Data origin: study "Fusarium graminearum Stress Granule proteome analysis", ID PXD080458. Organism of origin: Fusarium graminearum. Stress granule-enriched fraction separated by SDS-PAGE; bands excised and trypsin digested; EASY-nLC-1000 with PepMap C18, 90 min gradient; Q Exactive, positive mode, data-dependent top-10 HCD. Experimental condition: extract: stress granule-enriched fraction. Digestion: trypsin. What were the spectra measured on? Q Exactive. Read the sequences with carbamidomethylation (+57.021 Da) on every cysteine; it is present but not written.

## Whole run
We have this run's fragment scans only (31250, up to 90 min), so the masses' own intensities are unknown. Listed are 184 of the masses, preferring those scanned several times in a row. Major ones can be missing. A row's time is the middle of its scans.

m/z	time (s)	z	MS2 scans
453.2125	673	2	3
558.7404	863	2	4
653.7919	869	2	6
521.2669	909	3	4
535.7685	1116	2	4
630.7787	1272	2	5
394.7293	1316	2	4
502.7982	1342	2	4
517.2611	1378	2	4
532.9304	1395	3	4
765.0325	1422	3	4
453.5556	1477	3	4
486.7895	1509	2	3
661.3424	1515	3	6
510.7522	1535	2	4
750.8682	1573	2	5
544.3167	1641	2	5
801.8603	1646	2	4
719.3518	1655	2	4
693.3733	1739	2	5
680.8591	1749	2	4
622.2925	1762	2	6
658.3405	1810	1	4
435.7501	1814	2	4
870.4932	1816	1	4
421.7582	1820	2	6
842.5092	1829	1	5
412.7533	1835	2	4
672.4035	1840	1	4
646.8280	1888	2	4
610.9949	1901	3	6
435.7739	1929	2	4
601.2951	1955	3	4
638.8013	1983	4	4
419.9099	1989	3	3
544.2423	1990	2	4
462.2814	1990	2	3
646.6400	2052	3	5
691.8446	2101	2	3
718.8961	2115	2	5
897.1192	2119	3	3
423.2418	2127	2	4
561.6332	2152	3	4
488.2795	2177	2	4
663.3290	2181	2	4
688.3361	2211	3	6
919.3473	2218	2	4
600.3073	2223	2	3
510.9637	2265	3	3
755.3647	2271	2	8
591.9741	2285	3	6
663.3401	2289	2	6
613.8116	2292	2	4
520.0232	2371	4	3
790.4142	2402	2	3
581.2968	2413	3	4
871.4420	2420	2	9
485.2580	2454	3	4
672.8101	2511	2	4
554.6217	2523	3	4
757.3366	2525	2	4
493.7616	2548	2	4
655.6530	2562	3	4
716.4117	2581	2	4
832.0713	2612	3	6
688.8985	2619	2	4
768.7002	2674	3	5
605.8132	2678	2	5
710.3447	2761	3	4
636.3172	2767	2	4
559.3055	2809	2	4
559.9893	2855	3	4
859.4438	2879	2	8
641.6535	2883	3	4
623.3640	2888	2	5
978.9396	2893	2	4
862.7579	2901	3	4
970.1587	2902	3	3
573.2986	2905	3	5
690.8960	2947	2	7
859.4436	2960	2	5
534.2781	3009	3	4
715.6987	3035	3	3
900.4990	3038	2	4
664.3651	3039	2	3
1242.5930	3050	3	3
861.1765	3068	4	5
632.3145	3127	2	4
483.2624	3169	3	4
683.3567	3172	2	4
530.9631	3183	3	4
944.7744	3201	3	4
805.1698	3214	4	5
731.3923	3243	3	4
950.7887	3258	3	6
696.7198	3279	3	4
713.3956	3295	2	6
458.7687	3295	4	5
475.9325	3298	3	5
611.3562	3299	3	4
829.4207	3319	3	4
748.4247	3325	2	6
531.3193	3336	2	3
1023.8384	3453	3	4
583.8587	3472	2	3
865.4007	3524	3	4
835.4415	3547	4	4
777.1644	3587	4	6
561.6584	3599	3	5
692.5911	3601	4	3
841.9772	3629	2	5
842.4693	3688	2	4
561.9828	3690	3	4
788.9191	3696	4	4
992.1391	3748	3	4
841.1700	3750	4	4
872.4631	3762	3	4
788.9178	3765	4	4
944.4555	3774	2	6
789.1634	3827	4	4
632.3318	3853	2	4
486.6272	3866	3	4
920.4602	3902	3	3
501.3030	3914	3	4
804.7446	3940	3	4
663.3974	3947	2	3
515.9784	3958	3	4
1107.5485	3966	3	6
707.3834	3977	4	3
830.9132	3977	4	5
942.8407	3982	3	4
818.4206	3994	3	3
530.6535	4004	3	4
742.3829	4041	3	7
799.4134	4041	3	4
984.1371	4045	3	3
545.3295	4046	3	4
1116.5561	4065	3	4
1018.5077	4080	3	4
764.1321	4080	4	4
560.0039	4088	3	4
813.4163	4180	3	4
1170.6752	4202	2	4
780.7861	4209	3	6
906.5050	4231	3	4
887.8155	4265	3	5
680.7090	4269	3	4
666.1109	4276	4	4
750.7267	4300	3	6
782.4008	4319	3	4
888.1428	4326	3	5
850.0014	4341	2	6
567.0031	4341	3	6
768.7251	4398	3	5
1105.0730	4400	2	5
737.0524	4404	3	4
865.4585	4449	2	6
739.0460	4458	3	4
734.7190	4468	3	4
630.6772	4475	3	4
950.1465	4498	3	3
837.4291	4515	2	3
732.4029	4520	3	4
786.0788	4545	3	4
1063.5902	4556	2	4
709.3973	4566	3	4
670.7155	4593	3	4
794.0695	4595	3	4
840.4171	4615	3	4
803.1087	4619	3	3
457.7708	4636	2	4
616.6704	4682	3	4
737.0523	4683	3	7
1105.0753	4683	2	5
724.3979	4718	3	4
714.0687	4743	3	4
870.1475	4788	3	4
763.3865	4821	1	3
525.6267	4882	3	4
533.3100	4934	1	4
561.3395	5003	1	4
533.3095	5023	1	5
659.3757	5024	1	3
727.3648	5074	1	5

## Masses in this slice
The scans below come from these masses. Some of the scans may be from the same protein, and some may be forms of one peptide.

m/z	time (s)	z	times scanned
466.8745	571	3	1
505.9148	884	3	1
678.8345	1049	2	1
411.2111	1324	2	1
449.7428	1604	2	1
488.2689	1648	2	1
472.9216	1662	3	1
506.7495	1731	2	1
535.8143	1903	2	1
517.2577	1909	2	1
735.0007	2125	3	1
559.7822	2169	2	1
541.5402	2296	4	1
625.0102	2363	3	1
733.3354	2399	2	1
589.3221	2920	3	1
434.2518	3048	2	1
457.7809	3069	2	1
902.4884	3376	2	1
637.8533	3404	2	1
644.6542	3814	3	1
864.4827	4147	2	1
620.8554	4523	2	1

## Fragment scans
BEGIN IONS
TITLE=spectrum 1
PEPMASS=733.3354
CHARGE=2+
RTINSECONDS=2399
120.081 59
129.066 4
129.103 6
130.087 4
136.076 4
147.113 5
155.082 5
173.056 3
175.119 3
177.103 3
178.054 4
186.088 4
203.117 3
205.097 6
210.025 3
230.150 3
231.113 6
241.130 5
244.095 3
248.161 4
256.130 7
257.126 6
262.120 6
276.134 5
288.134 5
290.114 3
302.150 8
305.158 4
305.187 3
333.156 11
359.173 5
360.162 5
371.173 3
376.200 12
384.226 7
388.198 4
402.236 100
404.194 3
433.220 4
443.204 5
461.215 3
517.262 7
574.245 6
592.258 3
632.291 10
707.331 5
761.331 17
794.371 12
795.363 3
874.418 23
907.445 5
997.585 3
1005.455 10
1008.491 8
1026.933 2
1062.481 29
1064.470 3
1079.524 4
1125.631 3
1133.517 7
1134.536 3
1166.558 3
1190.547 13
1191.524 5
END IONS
Likeliest peptide: AGFGAGMLEDDPGTK
Certainty: 99%
Runners-up: n/a
Protein: Methyltransferase (FUG_LOCUS18707, A0A2H3H3J1, Gibberella zeae)
Ions assigned:
120.081	imm. F
129.066	b2
129.103	y1-H2O
130.087	y1-NH3
147.113	y1
155.082	int. PG
177.103	int. GF-CO
186.088	int. GAG
205.097	int. GF
230.150	y2-H2O
248.161	y2
256.130	int. PGT
262.120	int. GFG
276.134	b3
333.156	b4
376.200	a5
384.226	y4-H2O
402.236	y4
404.194	b5
433.220	a6
443.204	b6-H2O
461.215	b6
517.262	y5
574.245	b7-H2O
592.258	b7
632.291	y6
761.331	y7
874.418	y8
1005.455	y9
1062.481	y10
1133.517	y11
1190.547	y12
Further peaks fit a co-eluting peptide: DGAGSATLSMAMAGAR (2+), giving b2 173.056, y1 175.119, b3 244.095, y7 707.331, y8 794.371, y9 907.445

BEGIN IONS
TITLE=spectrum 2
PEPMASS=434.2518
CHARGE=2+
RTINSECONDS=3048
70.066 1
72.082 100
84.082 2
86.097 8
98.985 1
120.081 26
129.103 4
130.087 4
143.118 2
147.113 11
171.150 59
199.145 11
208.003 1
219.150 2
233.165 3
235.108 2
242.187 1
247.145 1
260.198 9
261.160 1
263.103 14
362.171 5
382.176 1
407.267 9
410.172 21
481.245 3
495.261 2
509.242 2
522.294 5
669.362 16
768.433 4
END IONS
Likeliest peptide: VVFDFIK
Certainty: 99%
Runners-up: n/a
Protein: DNA-directed RNA polymerase III subunit RPC6 (FUG_LOCUS258138, A0A4E9DIG0, Gibberella zeae)
Ions assigned:
72.082	imm. V
84.082	imm. K-NH3
86.097	imm. L/I
120.081	imm. F
129.103	y1-H2O
130.087	y1-NH3
147.113	y1
171.150	a2
199.145	b2
219.150	int. VF-CO
233.165	int. FI-CO
235.108	int. FD-CO
242.187	y2-H2O
247.145	int. VF
260.198	y2
261.160	int. FI
263.103	int. FD
362.171	int. VFD
407.267	y3
410.172	int. FDF
509.242	int. VFDF
522.294	y4
669.362	y5
768.433	y6

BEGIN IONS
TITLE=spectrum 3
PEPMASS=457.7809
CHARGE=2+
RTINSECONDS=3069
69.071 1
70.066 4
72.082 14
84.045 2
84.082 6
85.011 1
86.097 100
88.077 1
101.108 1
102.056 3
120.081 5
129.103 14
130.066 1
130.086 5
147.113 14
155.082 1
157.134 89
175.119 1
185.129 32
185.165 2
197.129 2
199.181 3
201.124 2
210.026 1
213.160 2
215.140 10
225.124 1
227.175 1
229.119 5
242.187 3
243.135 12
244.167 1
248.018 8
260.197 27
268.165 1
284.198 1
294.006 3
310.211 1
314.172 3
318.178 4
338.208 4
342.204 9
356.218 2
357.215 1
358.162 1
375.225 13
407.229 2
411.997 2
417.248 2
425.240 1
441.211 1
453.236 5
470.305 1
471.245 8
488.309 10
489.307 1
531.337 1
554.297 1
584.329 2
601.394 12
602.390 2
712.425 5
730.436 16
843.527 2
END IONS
Likeliest peptide: ALELLDLK
Certainty: 99%
Runners-up: n/a
Protein: Methyltransferase (FUG_LOCUS18707, A0A2H3H3J1, Gibberella zeae)
Ions assigned:
84.045	imm. E-H2O
84.082	imm. K-NH3
86.097	imm. L/I
101.108	imm. K
102.056	imm. E
129.103	y1-H2O
130.086	y1-NH3
147.113	y1
157.134	a2
185.129	b2
199.181	int. LL-CO
201.124	int. LD-CO
215.140	int. LE-CO
225.124	int. LE-H2O
227.175	int. LL
229.119	int. LD
242.187	y2-H2O
243.135	int. LE
260.197	y2
314.172	b3
338.208	int. LEL-H2O
342.204	int. LLD
356.218	int. LEL
357.215	y3-H2O
375.225	y3
471.245	int. ELLD
488.309	y4
601.394	y5
712.425	y6-H2O
730.436	y6
843.527	y7

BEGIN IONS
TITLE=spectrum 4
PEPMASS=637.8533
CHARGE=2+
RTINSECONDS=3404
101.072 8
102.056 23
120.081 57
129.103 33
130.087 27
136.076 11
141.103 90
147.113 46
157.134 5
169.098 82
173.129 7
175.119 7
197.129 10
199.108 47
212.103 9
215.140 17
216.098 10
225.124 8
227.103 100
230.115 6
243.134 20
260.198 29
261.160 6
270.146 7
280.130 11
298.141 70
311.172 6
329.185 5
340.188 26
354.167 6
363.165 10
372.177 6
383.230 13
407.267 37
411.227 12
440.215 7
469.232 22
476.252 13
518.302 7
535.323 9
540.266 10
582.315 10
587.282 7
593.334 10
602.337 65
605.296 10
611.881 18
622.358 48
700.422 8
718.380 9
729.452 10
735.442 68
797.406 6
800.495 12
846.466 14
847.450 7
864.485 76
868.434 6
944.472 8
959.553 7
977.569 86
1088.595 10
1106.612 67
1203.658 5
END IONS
Likeliest peptide: APELELSQFLK
Certainty: 99%
Runners-up: n/a
Protein: Sedoheptulose-1,7-bisphosphatase (FUG_LOCUS397469, A0A2H3GUP5, Gibberella zeae)
Ions assigned:
101.072	imm. Q
102.056	imm. E
120.081	imm. F
129.103	y1-H2O
130.087	y1-NH3
141.103	a2
147.113	y1
169.098	b2
199.108	int. PE-CO
215.140	int. EL-CO
216.098	int. SQ
225.124	int. EL-H2O
227.103	int. PE
243.134	int. EL
260.198	y2
261.160	int. FL
270.146	a3
280.130	b3-H2O
298.141	b3
311.172	int. LSQ-H2O
329.185	int. LSQ
340.188	int. PEL
354.167	int. ELE-H2O
363.165	int. SQF
372.177	int. ELE
383.230	a4
407.267	y3
411.227	b4
469.232	int. PELE
476.252	int. LSQF
518.302	y4-NH3
535.323	y4
540.266	b5
582.315	int. PELEL
593.334	y10-H2O++
602.337	y10++
622.358	y5
735.442	y6
847.450	y7-NH3
864.485	y7
959.553	y8-H2O
977.569	y8
1088.595	y9-H2O
1106.612	y9
1203.658	y10

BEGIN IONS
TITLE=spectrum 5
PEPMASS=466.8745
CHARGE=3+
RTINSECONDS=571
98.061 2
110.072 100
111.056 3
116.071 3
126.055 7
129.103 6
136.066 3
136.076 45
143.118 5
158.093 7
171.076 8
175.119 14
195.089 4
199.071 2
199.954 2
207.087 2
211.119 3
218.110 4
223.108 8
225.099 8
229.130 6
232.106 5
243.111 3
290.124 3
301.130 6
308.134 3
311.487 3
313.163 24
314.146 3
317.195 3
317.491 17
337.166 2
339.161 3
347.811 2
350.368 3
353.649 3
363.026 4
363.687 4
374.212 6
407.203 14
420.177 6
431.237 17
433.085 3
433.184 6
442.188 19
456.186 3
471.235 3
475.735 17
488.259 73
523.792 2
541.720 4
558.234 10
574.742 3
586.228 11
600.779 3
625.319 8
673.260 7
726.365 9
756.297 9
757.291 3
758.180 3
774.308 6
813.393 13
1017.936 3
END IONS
Likeliest peptide: [-17.0265]-QSSYHSTHGGGAAR
Certainty: 99%
Runners-up: n/a
Protein: DNA-directed RNA polymerase III subunit RPC6 (FUG_LOCUS258138, A0A4E9DIG0, Gibberella zeae)
Ions assigned:
110.072	imm. H
136.076	imm. Y
158.093	y1-NH3
171.076	a2
175.119	y1
195.089	int. HG
199.071	b2
207.087	int. HS-H2O
225.099	int. HS
229.130	y2-NH3
243.111	int. GGGA
301.130	int. YH
313.163	y7++
317.195	y3
363.687	y8++
374.212	y4
407.203	y9++
431.237	y5
456.186	b8++
471.235	y6-NH3
475.735	y10++
488.259	y6
541.720	b11++
558.234	a5
586.228	b5
600.779	y12++
625.319	y7
673.260	b6
726.365	y8
756.297	b7-H2O
774.308	b7
813.393	y9

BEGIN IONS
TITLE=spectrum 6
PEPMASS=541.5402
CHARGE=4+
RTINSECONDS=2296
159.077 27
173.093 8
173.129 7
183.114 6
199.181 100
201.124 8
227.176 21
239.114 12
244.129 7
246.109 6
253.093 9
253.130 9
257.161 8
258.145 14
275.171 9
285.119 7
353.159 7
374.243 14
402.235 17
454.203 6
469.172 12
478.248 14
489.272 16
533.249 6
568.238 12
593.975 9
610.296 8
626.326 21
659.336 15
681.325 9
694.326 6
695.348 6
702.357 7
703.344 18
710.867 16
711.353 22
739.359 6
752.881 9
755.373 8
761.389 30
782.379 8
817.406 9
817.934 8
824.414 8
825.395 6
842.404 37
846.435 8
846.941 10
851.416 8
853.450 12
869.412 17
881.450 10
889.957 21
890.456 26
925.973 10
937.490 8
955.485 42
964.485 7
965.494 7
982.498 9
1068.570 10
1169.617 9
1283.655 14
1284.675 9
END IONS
Likeliest peptide: LLSASGITHNTILSEHDVQK
Certainty: 99%
Runners-up: n/a
Protein: DNA-directed RNA polymerase III subunit RPC6 (FUG_LOCUS258138, A0A4E9DIG0, Gibberella zeae)
Ions assigned:
159.077	int. SA
173.129	int. LS-CO
183.114	int. LS-H2O
199.181	a2
201.124	int. LS
227.176	b2
239.114	int. TH
246.109	int. SAS
253.093	int. HD
257.161	y2-H2O
258.145	y2-NH3
275.171	y2
353.159	int. THN
374.243	y3
454.203	int. THNT
469.172	int. SEHD
478.248	y8++
489.272	y4
626.326	y5
702.357	y12-NH3++
710.867	y12++
752.881	y13-NH3++
755.373	y6
761.389	y13++
817.934	y14++
842.404	y7
846.435	y15++
846.941	y15++ isotope
881.450	y16-NH3++
889.957	y16++
890.456	y16++ isotope
937.490	y8-H2O
955.485	y8
1068.570	y9
1169.617	y10
1283.655	y11

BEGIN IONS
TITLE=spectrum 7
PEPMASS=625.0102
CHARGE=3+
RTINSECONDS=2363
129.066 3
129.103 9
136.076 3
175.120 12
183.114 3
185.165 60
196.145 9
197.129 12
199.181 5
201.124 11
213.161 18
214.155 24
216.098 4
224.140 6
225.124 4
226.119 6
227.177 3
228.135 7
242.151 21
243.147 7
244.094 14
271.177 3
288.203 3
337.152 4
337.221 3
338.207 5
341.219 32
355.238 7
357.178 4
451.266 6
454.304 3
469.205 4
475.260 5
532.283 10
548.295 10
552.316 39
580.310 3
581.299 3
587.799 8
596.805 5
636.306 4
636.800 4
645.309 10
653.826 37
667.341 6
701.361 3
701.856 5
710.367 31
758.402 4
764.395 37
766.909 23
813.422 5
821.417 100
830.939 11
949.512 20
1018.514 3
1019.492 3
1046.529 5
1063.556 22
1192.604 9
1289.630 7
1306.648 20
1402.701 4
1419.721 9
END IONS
Likeliest peptide: VIQIINENKGPDTYIR
Certainty: 99%
Runners-up: n/a
Protein: YEATS domain-containing protein (FUG_LOCUS133133, A0A4E9D6L7, Gibberella zeae)
Ions assigned:
136.076	imm. Y
175.120	y1
185.165	a2
199.181	int. II-CO
213.161	b2
214.155	int. IQ-CO
216.098	int. NE-CO
227.177	int. II
228.135	int. IN
242.151	int. IQ
243.147	int. NK
244.094	int. NE
271.177	y2-NH3
288.203	y2
341.219	b3
355.238	int. IQI
357.178	int. INE
451.266	y3
454.304	b4
475.260	y8++
532.283	y9++
552.316	y4
587.799	y10-H2O++
596.805	y10++
645.309	y11-NH3++
653.826	y11++
667.341	y5
701.361	y12-H2O++
701.856	y12-NH3++
710.367	y12++
758.402	y13-NH3++
764.395	y6
766.909	y13++
821.417	y7
830.939	y14++
949.512	y8
1046.529	y9-NH3
1063.556	y9
1192.604	y10
1306.648	y11
1402.701	y12-NH3
1419.721	y12

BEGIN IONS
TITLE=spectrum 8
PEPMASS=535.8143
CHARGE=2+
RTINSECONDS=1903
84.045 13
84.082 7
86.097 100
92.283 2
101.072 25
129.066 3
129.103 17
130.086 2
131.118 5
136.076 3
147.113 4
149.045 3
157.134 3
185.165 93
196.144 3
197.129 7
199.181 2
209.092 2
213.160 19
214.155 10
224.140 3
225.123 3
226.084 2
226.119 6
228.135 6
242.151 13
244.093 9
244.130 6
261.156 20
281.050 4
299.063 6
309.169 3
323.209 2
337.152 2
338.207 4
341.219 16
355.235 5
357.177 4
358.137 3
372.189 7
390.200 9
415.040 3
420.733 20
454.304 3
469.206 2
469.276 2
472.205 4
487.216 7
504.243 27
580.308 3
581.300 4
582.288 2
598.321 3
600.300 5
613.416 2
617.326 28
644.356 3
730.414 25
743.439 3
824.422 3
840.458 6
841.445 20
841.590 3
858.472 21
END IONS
Compared with scan 7, the neutral mass is about 802.39 Da lighter. The peaks in common include that scan's b2, b3 and b4. Shifted by that mass: scan 7's y8 to 147.113 (y1 here), y9 to 261.156 (y2 here), y10 to 390.200 (y3 here), y11 to 504.243 (y4 here), y12 to 617.326 (y5 here).
Likeliest peptide: VIQIINENK
Certainty: 99%
Runners-up: n/a
Protein: YEATS domain-containing protein (FUG_LOCUS133133, A0A4E9D6L7, Gibberella zeae)
Ions assigned:
84.045	imm. E-H2O
84.082	imm. K-NH3
86.097	imm. L/I
101.072	imm. Q
129.103	y1-H2O
130.086	y1-NH3
147.113	y1
185.165	a2
213.160	b2
214.155	int. IQ-CO
226.084	int. NE-H2O
228.135	int. IN
242.151	int. IQ
244.093	int. NE
244.130	y2-NH3
261.156	y2
309.169	y5++
323.209	b3-H2O
341.219	b3
355.235	int. IQI
357.177	int. INE
358.137	int. NEN
372.189	y3-H2O
390.200	y3
420.733	y7-H2O++
454.304	b4
469.276	int. QIIN
487.216	y4-NH3
504.243	y4
600.300	y5-NH3
617.326	y5
730.414	y6
840.458	y7-H2O
841.445	y7-NH3
858.472	y7

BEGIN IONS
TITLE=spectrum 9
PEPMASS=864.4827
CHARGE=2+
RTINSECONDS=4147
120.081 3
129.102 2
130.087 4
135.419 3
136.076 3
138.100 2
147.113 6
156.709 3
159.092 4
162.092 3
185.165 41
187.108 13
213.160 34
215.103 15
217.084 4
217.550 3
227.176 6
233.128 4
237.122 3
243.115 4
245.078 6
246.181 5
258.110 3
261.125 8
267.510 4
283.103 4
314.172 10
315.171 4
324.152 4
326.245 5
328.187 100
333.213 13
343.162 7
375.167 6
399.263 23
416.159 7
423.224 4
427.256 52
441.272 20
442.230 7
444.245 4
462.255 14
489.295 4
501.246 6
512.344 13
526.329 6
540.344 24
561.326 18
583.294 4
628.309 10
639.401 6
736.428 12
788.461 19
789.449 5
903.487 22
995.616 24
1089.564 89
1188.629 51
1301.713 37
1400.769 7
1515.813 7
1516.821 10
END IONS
Likeliest peptide: LVDVLVWDNLVESVK
Certainty: 99%
Runners-up: n/a
Protein: DNA-directed RNA polymerase III subunit RPC6 (FUG_LOCUS258138, A0A4E9DIG0, Gibberella zeae)
Ions assigned:
129.102	y1-H2O
130.087	y1-NH3
147.113	y1
159.092	imm. W
185.165	a2
187.108	int. SV
213.160	b2
215.103	int. VD
217.084	int. ES
246.181	y2
314.172	int. VDV
328.187	b3
333.213	y3
343.162	int. DNL
399.263	a4
416.159	int. WDN
427.256	b4
442.230	int. DNLV
444.245	y4-H2O
462.255	y4
512.344	a5
540.344	b5
561.326	y5
639.401	b6
788.461	y7
903.487	y8
1089.564	y9
1188.629	y10
1301.713	y11
1400.769	y12
1515.813	y13
1516.821	y13 isotope

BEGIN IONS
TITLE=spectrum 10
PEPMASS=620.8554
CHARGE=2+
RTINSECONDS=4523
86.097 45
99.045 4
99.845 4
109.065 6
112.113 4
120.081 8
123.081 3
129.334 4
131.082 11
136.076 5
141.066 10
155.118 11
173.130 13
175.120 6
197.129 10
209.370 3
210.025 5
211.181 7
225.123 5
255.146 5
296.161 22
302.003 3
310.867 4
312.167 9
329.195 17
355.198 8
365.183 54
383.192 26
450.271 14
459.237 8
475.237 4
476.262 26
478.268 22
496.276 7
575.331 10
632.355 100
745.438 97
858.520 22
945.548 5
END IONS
Likeliest peptide: [-17.0265]-QIASILGVFGPR
Certainty: 99%
Runners-up: n/a
Protein: Sedoheptulose-1,7-bisphosphatase (FUG_LOCUS397469, A0A2H3GUP5, Gibberella zeae)
Ions assigned:
86.097	imm. L/I
120.081	imm. F
175.120	y1
197.129	a2
225.123	b2
255.146	y2-NH3
296.161	b3
312.167	y3-NH3
329.195	y3
355.198	a4
365.183	b4-H2O
383.192	b4
459.237	y4-NH3
476.262	y4
478.268	b5-H2O
496.276	b5
575.331	y5
632.355	y6
745.438	y7
858.520	y8
945.548	y9

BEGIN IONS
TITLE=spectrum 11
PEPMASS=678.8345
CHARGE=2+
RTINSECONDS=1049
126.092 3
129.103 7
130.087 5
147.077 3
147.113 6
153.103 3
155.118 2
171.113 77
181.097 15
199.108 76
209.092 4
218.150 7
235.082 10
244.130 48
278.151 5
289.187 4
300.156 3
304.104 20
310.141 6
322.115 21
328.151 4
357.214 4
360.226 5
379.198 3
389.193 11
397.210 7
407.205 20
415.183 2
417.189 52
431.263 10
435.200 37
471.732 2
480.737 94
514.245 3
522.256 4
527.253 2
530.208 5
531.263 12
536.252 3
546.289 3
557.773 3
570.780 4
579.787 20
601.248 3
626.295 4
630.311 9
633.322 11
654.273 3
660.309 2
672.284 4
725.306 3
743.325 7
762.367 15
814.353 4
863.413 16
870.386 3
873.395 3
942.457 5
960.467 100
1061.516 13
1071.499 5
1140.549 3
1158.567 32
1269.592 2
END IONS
Likeliest peptide: PTPTPTESDAAAAK
Certainty: 99%
Runners-up: n/a
Protein: DNA-directed RNA polymerase III subunit RPC6 (FUG_LOCUS258138, A0A4E9DIG0, Gibberella zeae)
Ions assigned:
129.103	y1-H2O
130.087	y1-NH3
147.113	y1
171.113	a2
181.097	b2-H2O
199.108	b2
218.150	y2
278.151	b3-H2O
289.187	y3
300.156	int. TPT
310.141	int. PTE-H2O
328.151	int. PTE
360.226	y4
379.198	b4-H2O
397.210	b4
415.183	int. PTES
431.263	y5
471.732	y10-H2O++
480.737	y10++
522.256	y11-H2O++
530.208	int. PTESD
531.263	y11++
546.289	y6
570.780	y12-H2O++
579.787	y12++
601.248	int. PTESDA
630.311	y13++
633.322	y7
762.367	y8
863.413	y9
942.457	y10-H2O
960.467	y10
1061.516	y11
1140.549	y12-H2O
1158.567	y12

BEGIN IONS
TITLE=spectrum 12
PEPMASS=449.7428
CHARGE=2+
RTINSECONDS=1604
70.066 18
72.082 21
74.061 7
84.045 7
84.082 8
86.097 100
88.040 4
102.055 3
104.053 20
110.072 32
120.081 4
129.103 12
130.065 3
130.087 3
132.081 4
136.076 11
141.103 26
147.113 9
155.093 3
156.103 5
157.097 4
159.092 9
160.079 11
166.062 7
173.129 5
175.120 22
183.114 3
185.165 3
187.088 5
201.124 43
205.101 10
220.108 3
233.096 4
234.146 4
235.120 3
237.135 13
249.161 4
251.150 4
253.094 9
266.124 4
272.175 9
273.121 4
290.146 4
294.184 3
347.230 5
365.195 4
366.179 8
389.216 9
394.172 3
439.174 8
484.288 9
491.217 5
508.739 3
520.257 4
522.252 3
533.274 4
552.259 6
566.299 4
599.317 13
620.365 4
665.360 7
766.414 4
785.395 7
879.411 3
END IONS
Likeliest peptide: LWDHLSK
Certainty: 99%
Runners-up: n/a
Protein: YEATS domain-containing protein (FUG_LOCUS133133, A0A4E9D6L7, Gibberella zeae)
Ions assigned:
84.082	imm. K-NH3
86.097	imm. L/I
88.040	imm. D
110.072	imm. H
129.103	y1-H2O
130.087	y1-NH3
147.113	y1
159.092	imm. W
234.146	y2
272.175	a2
347.230	y3
366.179	int. DHL
439.174	int. WDH
484.288	y4
552.259	b4
599.317	y5
785.395	y6

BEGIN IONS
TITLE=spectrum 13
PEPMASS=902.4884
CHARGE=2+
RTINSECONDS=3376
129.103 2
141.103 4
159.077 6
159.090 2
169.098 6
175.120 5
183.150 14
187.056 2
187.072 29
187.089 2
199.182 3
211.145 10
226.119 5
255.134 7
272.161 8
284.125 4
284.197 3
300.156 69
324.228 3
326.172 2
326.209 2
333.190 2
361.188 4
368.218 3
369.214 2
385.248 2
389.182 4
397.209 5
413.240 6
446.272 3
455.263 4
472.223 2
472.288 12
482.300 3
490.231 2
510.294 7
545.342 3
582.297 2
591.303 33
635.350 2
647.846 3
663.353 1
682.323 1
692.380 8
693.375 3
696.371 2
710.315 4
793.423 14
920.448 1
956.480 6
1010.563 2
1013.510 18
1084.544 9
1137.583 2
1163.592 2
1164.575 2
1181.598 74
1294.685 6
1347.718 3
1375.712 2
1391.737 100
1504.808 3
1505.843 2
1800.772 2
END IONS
Likeliest peptide: DALLPLPAGYTGYPTVR
Certainty: 99%
Runners-up: n/a
Protein: DNA-directed RNA polymerase III subunit RPC6 (FUG_LOCUS258138, A0A4E9DIG0, Gibberella zeae)
Ions assigned:
141.103	int. PA-CO
159.077	a2
169.098	int. PA
175.120	y1
183.150	int. LP-CO
187.072	b2
211.145	int. LP
226.119	int. PAG
272.161	a3
300.156	b3
324.228	int. LLP
385.248	a4
389.182	int. PAGY
413.240	b4
455.263	y4-NH3
472.288	y4
482.300	a5
490.231	int. PAGYT
510.294	b5
582.297	y11-H2O++
591.303	y11++
635.350	y5
647.846	y12++
692.380	y6
696.371	y13++
793.423	y7
956.480	y8
1013.510	y9
1084.544	y10
1163.592	y11-H2O
1164.575	y11-NH3
1181.598	y11
1294.685	y12
1391.737	y13
1504.808	y14

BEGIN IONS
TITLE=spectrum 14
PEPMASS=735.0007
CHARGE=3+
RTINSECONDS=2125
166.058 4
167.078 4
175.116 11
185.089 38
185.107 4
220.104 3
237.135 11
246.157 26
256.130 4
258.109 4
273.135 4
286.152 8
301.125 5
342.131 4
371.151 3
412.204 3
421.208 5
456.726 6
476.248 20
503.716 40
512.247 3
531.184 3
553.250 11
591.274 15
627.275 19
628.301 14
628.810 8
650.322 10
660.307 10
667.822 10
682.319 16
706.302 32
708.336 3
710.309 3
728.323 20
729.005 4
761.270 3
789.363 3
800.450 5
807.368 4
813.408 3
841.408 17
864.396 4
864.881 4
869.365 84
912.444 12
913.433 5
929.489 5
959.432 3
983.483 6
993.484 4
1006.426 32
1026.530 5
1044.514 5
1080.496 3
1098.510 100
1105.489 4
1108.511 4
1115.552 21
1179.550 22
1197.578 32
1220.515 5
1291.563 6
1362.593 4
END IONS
Likeliest peptide: [+42.0106]-SRPEDTLAADVHYDDTEAR
Certainty: 99%
Runners-up: n/a
Protein: Methyltransferase (FUG_LOCUS18707, A0A2H3H3J1, Gibberella zeae)
Ions assigned:
237.135	int. VH
246.157	y2
258.109	int. AAD
286.152	b2
342.131	int. PED
412.204	b7-H2O++
421.208	b7++
456.726	b8++
476.248	y4
503.716	y8++
512.247	b4
531.184	int. HYDD
553.250	y9++
591.274	y5
627.275	b5
667.822	b12++
706.302	y6
710.309	b6-H2O
728.323	b6
729.005	p-H2O+++
813.408	a7
841.408	b7
869.365	y7
912.444	b8
959.432	y17++
983.483	b9
1006.426	y8
1080.496	b10-H2O
1098.510	b10
1105.489	y9
1197.578	b11
1220.515	y10
1291.563	y11
1362.593	y12

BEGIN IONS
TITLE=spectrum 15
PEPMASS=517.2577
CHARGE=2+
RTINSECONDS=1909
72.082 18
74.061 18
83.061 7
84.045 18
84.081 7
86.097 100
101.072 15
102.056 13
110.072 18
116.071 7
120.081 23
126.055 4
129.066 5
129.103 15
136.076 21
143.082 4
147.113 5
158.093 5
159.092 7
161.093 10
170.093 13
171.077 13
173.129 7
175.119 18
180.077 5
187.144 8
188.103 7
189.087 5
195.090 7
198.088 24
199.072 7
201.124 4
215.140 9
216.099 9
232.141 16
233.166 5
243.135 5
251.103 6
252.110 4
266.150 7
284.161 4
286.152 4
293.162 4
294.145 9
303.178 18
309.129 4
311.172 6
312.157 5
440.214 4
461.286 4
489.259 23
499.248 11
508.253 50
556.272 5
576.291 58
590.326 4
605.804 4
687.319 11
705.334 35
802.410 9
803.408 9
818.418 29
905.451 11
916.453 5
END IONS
Likeliest peptide: QSLESWAGR
Certainty: 99%
Runners-up: n/a
Protein: DNA-directed RNA polymerase III subunit RPC6 (FUG_LOCUS258138, A0A4E9DIG0, Gibberella zeae)
Ions assigned:
84.045	imm. E-H2O
86.097	imm. L/I
101.072	a1
102.056	imm. E
129.066	int. AG
158.093	y1-NH3
159.092	imm. W
173.129	int. SL-CO
175.119	y1
188.103	a2
198.088	b2-H2O
199.072	b2-NH3
201.124	int. SL
215.140	int. LE-CO
216.099	b2
232.141	y2
243.135	int. LE
286.152	y3-NH3
303.178	y3
311.172	b3-H2O
312.157	b3-NH3
440.214	b4-H2O
489.259	y4
508.253	p-H2O++
576.291	y5
687.319	y6-H2O
705.334	y6
818.418	y7
905.451	y8

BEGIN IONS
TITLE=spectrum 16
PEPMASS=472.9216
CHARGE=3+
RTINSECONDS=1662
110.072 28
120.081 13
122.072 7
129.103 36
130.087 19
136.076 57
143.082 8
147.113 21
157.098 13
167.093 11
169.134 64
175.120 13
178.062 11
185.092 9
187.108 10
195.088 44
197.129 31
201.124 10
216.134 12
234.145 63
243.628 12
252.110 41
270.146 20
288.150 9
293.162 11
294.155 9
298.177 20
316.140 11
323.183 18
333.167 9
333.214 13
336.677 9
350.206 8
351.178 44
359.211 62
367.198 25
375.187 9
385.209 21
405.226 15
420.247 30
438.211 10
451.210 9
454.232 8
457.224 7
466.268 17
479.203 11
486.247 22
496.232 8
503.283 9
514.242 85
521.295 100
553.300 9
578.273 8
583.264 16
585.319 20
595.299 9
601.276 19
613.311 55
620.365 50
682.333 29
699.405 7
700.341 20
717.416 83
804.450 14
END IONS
Likeliest peptide: GHGVYVSPVTSVSK
Certainty: 99%
Runners-up: n/a
Protein: Sedoheptulose-1,7-bisphosphatase (FUG_LOCUS397469, A0A2H3GUP5, Gibberella zeae)
Ions assigned:
110.072	imm. H
129.103	y1-H2O
130.087	y1-NH3
136.076	imm. Y
147.113	y1
157.098	int. GV
167.093	a2
169.134	int. PV-CO
185.092	int. SP
187.108	int. VS
195.088	b2
197.129	int. PV
201.124	int. VT
216.134	y2-H2O
234.145	y2
252.110	b3
294.155	int. HGV
298.177	int. PVT
323.183	a4
333.167	b4-H2O
333.214	y3
350.206	y7-H2O++
351.178	b4
359.211	y7++
375.187	int. TSVS
385.209	int. SPVT
420.247	y4
457.224	int. HGVY
486.247	a5
496.232	b5-H2O
503.283	y5-H2O
514.242	b5
521.295	y5
585.319	a6
595.299	b6-H2O
613.311	b6
620.365	y6
682.333	b7-H2O
699.405	y7-H2O
700.341	b7
717.416	y7
804.450	y8

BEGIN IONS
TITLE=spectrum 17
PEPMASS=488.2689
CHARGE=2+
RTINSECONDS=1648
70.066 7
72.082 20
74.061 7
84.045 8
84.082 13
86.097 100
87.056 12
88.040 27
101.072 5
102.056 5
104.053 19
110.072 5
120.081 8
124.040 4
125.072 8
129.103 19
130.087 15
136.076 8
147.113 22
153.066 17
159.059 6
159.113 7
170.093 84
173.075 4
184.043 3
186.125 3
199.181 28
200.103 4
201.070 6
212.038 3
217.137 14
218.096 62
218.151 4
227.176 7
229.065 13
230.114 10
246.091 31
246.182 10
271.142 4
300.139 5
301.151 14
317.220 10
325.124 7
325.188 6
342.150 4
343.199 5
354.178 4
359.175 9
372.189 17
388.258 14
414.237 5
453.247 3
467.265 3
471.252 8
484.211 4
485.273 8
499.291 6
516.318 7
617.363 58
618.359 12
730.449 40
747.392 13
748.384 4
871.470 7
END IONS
Likeliest peptide: NMITQAAVK
Certainty: 99%
Runners-up: n/a
Protein: Methyltransferase (FUG_LOCUS18707, A0A2H3H3J1, Gibberella zeae)
Ions assigned:
72.082	imm. V
74.061	imm. T
84.045	imm. Q-NH3
84.082	imm. K-NH3
86.097	imm. L/I
87.056	a1
101.072	imm. Q
104.053	imm. M
129.103	y1-H2O
130.087	y1-NH3
147.113	y1
200.103	int. QA
218.096	a2
229.065	b2-NH3
230.114	int. TQ
246.091	b2
246.182	y2
271.142	int. QAA
301.151	int. TQA
317.220	y3
325.188	int. ITQ-H2O
342.150	b3-NH3
343.199	int. ITQ
359.175	b3
372.189	int. TQAA
388.258	y4
414.237	int. ITQA
499.291	y5-NH3
516.318	y5
617.363	y6
730.449	y7

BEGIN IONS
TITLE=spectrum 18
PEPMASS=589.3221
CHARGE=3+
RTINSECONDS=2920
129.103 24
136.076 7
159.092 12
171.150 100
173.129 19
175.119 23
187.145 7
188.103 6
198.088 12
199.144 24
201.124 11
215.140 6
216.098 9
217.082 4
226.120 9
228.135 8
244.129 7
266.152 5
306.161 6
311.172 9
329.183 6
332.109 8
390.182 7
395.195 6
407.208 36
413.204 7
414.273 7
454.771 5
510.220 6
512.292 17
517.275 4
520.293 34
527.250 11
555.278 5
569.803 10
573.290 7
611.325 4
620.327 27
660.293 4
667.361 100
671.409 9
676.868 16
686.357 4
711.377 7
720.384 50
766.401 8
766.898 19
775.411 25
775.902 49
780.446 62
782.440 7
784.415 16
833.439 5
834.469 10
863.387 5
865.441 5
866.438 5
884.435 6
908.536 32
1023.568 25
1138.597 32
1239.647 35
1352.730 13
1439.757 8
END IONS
Likeliest peptide: VVQSLTDDKLFITMR
Certainty: 99%
Runners-up: n/a
Protein: DNA-directed RNA polymerase III subunit RPC6 (FUG_LOCUS258138, A0A4E9DIG0, Gibberella zeae)
Ions assigned:
171.150	a2
173.129	int. SL-CO
175.119	y1
187.145	int. LT-CO
188.103	int. QS-CO
198.088	int. QS-H2O
199.144	b2
201.124	int. SL
215.140	int. LT
216.098	int. QS
217.082	int. TD
228.135	int. VQ
244.129	int. DK
306.161	y2
311.172	int. QSL-H2O
329.183	int. QSL
332.109	int. TDD
390.182	y3-NH3
407.208	y3
454.771	y7++
512.292	y8++
520.293	y4
569.803	y9++
611.325	y10-H2O++
620.327	y10++
667.361	y5
676.868	y11++
711.377	y12-H2O++
720.384	y12++
775.411	y13-H2O++
775.902	y13-NH3++
780.446	y6
784.415	y13++
908.536	y7
1023.568	y8
1138.597	y9
1239.647	y10
1352.730	y11
1439.757	y12

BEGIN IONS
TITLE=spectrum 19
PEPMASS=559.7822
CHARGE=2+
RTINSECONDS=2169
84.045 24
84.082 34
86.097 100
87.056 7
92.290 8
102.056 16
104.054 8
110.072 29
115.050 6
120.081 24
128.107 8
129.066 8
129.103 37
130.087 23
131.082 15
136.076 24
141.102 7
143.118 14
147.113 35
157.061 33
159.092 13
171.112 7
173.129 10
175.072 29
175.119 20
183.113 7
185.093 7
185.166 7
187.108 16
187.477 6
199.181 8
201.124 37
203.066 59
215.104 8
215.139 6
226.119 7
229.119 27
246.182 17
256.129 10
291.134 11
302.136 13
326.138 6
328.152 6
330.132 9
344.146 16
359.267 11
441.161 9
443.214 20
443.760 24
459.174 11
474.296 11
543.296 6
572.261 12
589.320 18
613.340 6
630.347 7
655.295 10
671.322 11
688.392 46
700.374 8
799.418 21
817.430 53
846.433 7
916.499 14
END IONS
Likeliest peptide: SDVEVDDLVK
Certainty: 99%
Runners-up: n/a
Protein: YEATS domain-containing protein (FUG_LOCUS133133, A0A4E9D6L7, Gibberella zeae)
Ions assigned:
84.045	imm. E-H2O
84.082	imm. K-NH3
86.097	imm. L/I
102.056	imm. E
129.103	y1-H2O
130.087	y1-NH3
147.113	y1
175.072	a2
187.108	int. DV-CO
201.124	int. VE-CO
203.066	b2
215.104	int. DV
229.119	int. VE
246.182	y2
302.136	b3
326.138	int. DVE-H2O
330.132	int. VDD
344.146	int. DVE
359.267	y3
443.214	int. DVEV
459.174	int. EVDD
474.296	y4
589.320	y5
688.392	y6
799.418	y7-H2O
817.430	y7
916.499	y8

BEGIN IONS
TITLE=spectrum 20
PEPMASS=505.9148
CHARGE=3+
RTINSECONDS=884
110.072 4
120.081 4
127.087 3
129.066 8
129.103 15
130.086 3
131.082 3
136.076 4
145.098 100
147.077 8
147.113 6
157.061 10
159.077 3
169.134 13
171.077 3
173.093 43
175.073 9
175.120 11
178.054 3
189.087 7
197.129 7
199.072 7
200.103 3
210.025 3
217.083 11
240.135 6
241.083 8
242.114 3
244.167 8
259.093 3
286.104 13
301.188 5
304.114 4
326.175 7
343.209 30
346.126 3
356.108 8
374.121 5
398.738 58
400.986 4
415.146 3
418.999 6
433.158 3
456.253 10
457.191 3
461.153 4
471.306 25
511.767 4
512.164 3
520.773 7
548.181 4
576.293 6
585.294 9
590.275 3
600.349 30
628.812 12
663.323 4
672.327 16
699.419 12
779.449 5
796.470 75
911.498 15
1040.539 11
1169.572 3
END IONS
Likeliest peptide: TASSEEDPVEKPAR
Certainty: 99%
Runners-up: n/a
Protein: Sedoheptulose-1,7-bisphosphatase (FUG_LOCUS397469, A0A2H3GUP5, Gibberella zeae)
Ions assigned:
131.082	int. AS-CO
145.098	a2
147.077	int. SS-CO
157.061	int. SS-H2O
159.077	int. AS
169.134	int. PV-CO
173.093	b2
175.073	int. SS
175.120	y1
189.087	int. SE-CO
197.129	int. PV
199.072	int. SE-H2O
217.083	int. SE
241.083	int. EE-H2O
242.114	b3-H2O
259.093	int. EE
286.104	int. SSE-H2O
304.114	int. SSE
343.209	y3
346.126	int. SEE
356.108	int. EED-H2O
374.121	int. EED
398.738	y7++
433.158	int. SSEE
456.253	y8++
461.153	int. SEED
471.306	y4
511.767	y9-H2O++
520.773	y9++
576.293	y10-H2O++
585.294	y10++
600.349	y5
628.812	y11++
663.323	y12-H2O++
672.327	y12++
699.419	y6
779.449	y7-NH3
796.470	y7
911.498	y8
1040.539	y9

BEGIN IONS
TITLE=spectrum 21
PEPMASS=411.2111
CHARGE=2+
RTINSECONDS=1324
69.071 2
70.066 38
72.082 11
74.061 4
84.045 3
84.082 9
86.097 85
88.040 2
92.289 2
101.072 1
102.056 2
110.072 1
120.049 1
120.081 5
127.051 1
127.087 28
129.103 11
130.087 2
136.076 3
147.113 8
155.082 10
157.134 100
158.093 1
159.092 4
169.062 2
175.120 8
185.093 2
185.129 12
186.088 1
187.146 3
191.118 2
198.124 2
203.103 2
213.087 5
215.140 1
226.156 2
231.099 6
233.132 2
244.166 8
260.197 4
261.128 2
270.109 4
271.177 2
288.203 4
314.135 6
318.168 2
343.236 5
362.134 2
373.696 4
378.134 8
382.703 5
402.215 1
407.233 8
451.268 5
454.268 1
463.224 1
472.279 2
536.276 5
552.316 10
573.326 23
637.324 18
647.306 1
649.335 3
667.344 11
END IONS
Compared with scan 7, this peptide measures about 1051.60 Da lighter. Recurring here: scan 7's y1, y2, y3, y4 and y5.
Likeliest peptide: GPDTYIR
Certainty: 99%
Runners-up: n/a
Protein: YEATS domain-containing protein (FUG_LOCUS133133, A0A4E9D6L7, Gibberella zeae)
Ions assigned:
70.066	imm. P
74.061	imm. T
86.097	imm. L/I
88.040	imm. D
127.087	a2
136.076	imm. Y
155.082	b2
158.093	y1-NH3
175.120	y1
185.093	int. PD-CO
213.087	int. PD
270.109	b3
271.177	y2-NH3
288.203	y2
314.135	int. PDT
373.696	y6-H2O++
382.703	y6++
451.268	y3
552.316	y4
647.306	b6
649.335	y5-H2O
667.344	y5

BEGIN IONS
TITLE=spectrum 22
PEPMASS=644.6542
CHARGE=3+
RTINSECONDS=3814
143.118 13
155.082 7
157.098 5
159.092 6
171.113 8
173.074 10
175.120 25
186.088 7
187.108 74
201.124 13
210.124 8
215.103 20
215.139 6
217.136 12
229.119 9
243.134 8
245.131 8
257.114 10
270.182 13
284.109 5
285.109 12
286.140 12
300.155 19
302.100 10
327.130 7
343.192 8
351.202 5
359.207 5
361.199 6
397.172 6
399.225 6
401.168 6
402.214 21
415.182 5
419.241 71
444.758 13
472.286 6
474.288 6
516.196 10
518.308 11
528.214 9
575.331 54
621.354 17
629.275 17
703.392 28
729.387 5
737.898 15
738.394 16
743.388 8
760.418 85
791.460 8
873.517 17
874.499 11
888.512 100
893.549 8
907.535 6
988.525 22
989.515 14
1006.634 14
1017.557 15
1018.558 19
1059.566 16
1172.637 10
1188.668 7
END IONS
Likeliest peptide: DVEGDLMLADIGQGVPFR
Certainty: 99%
Runners-up: n/a
Protein: Methyltransferase (FUG_LOCUS18707, A0A2H3H3J1, Gibberella zeae)
Ions assigned:
143.118	int. IG-CO
157.098	int. GV
171.113	int. IG
175.120	y1
186.088	int. GQ
187.108	a2
201.124	int. VE-CO
210.124	y3++
215.103	b2
217.136	int. LM-CO
229.119	int. VE
245.131	int. LM
286.140	int. VEG
300.155	int. LAD
302.100	int. EGD
401.168	b4
402.214	y3-NH3
415.182	int. EGDL
419.241	y3
516.196	b5
518.308	y4
575.331	y5
629.275	b6
703.392	y6
743.388	y7-NH3
760.418	y7
988.525	y9
1059.566	y10
1172.637	y11

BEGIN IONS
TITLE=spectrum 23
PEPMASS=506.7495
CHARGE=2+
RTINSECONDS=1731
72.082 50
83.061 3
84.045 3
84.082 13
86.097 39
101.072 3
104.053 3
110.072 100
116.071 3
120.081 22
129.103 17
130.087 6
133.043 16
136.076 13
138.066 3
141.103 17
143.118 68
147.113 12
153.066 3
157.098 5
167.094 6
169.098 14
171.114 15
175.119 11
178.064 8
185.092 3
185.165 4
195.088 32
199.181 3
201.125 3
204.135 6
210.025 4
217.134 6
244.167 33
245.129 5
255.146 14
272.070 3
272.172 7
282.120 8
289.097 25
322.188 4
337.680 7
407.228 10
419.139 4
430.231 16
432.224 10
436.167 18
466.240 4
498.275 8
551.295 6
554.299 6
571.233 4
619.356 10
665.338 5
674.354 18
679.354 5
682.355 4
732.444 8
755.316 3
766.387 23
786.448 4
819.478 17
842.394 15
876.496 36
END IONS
Likeliest peptide: AVCQFYPK
Certainty: 99%
Runners-up: n/a
Protein: Methyltransferase (FUG_LOCUS18707, A0A2H3H3J1, Gibberella zeae)
Ions assigned:
72.082	imm. V
84.045	imm. Q-NH3
84.082	imm. K-NH3
101.072	imm. Q
120.081	imm. F
129.103	y1-H2O
130.087	y1-NH3
133.043	imm. C(cam)
136.076	imm. Y
143.118	a2
147.113	y1
171.114	b2
244.167	y2
407.228	y3
436.167	int. CQF
554.299	y4
665.338	y5-NH3
682.355	y5
842.394	y6
Further peaks fit a co-eluting peptide: HGSLAYLPR (2+), giving y1 175.119, b2 195.088, y2 272.172, b3 282.120, b5 466.240, y5 619.356, y6 732.444, y7 819.478, y8 876.496

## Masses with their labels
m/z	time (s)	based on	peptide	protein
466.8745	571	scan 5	[-17.0265]-QSSYHSTHGGGAAR	DNA-directed RNA polymerase III subunit RPC6 (A0A4E9DIG0)
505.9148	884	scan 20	TASSEEDPVEKPAR	Sedoheptulose-1,7-bisphosphatase (A0A2H3GUP5)
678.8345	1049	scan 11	PTPTPTESDAAAAK	DNA-directed RNA polymerase III subunit RPC6 (A0A4E9DIG0)
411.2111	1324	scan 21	GPDTYIR	YEATS domain-containing protein (A0A4E9D6L7)
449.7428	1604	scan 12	LWDHLSK	YEATS domain-containing protein (A0A4E9D6L7)
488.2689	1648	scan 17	NMITQAAVK	Methyltransferase (A0A2H3H3J1)
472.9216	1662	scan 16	GHGVYVSPVTSVSK	Sedoheptulose-1,7-bisphosphatase (A0A2H3GUP5)
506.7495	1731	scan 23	AVCQFYPK	Methyltransferase (A0A2H3H3J1)
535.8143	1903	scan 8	VIQIINENK	YEATS domain-containing protein (A0A4E9D6L7)
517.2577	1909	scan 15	QSLESWAGR	DNA-directed RNA polymerase III subunit RPC6 (A0A4E9DIG0)
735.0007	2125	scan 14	[+42.0106]-SRPEDTLAADVHYDDTEAR	Methyltransferase (A0A2H3H3J1)
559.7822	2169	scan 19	SDVEVDDLVK	YEATS domain-containing protein (A0A4E9D6L7)
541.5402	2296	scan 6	LLSASGITHNTILSEHDVQK	DNA-directed RNA polymerase III subunit RPC6 (A0A4E9DIG0)
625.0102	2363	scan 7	VIQIINENKGPDTYIR	YEATS domain-containing protein (A0A4E9D6L7)
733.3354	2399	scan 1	AGFGAGMLEDDPGTK	Methyltransferase (A0A2H3H3J1)
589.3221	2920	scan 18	VVQSLTDDKLFITMR	DNA-directed RNA polymerase III subunit RPC6 (A0A4E9DIG0)
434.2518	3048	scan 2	VVFDFIK	DNA-directed RNA polymerase III subunit RPC6 (A0A4E9DIG0)
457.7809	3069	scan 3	ALELLDLK	Methyltransferase (A0A2H3H3J1)
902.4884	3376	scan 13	DALLPLPAGYTGYPTVR	DNA-directed RNA polymerase III subunit RPC6 (A0A4E9DIG0)
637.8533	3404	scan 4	APELELSQFLK	Sedoheptulose-1,7-bisphosphatase (A0A2H3GUP5)
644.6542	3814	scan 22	DVEGDLMLADIGQGVPFR	Methyltransferase (A0A2H3H3J1)
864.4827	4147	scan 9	LVDVLVWDNLVESVK	DNA-directed RNA polymerase III subunit RPC6 (A0A4E9DIG0)
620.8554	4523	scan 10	[-17.0265]-QIASILGVFGPR	Sedoheptulose-1,7-bisphosphatase (A0A2H3GUP5)

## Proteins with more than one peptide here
- Scans 1, 3, 14, 17, 22 and 23: 6 peptides of Methyltransferase (FUG_LOCUS18707, A0A2H3H3J1, Gibberella zeae). These scans cover residues 2-20, 39-46, 95-112, 159-166 and 172-195 of its 280 residues.
- Scans 2, 5, 6, 9, 11, 13, 15 and 18: 8 peptides of DNA-directed RNA polymerase III subunit RPC6 (FUG_LOCUS258138, A0A4E9DIG0, Gibberella zeae). These scans cover residues 91-104, 146-160, 278-284, 286-299, 342-358, 363-397 and 412-420 of its 472 residues.
- Scans 4, 10, 16 and 20: 4 peptides of Sedoheptulose-1,7-bisphosphatase (FUG_LOCUS397469, A0A2H3GUP5, Gibberella zeae). These scans cover residues 7-17, 89-102, 155-166 and 257-270 of its 333 residues.
- Scans 7, 8, 12, 19 and 21: 5 peptides of YEATS domain-containing protein (FUG_LOCUS133133, A0A4E9D6L7, Gibberella zeae). These scans cover residues 176-201 and 220-226 of its 231 residues.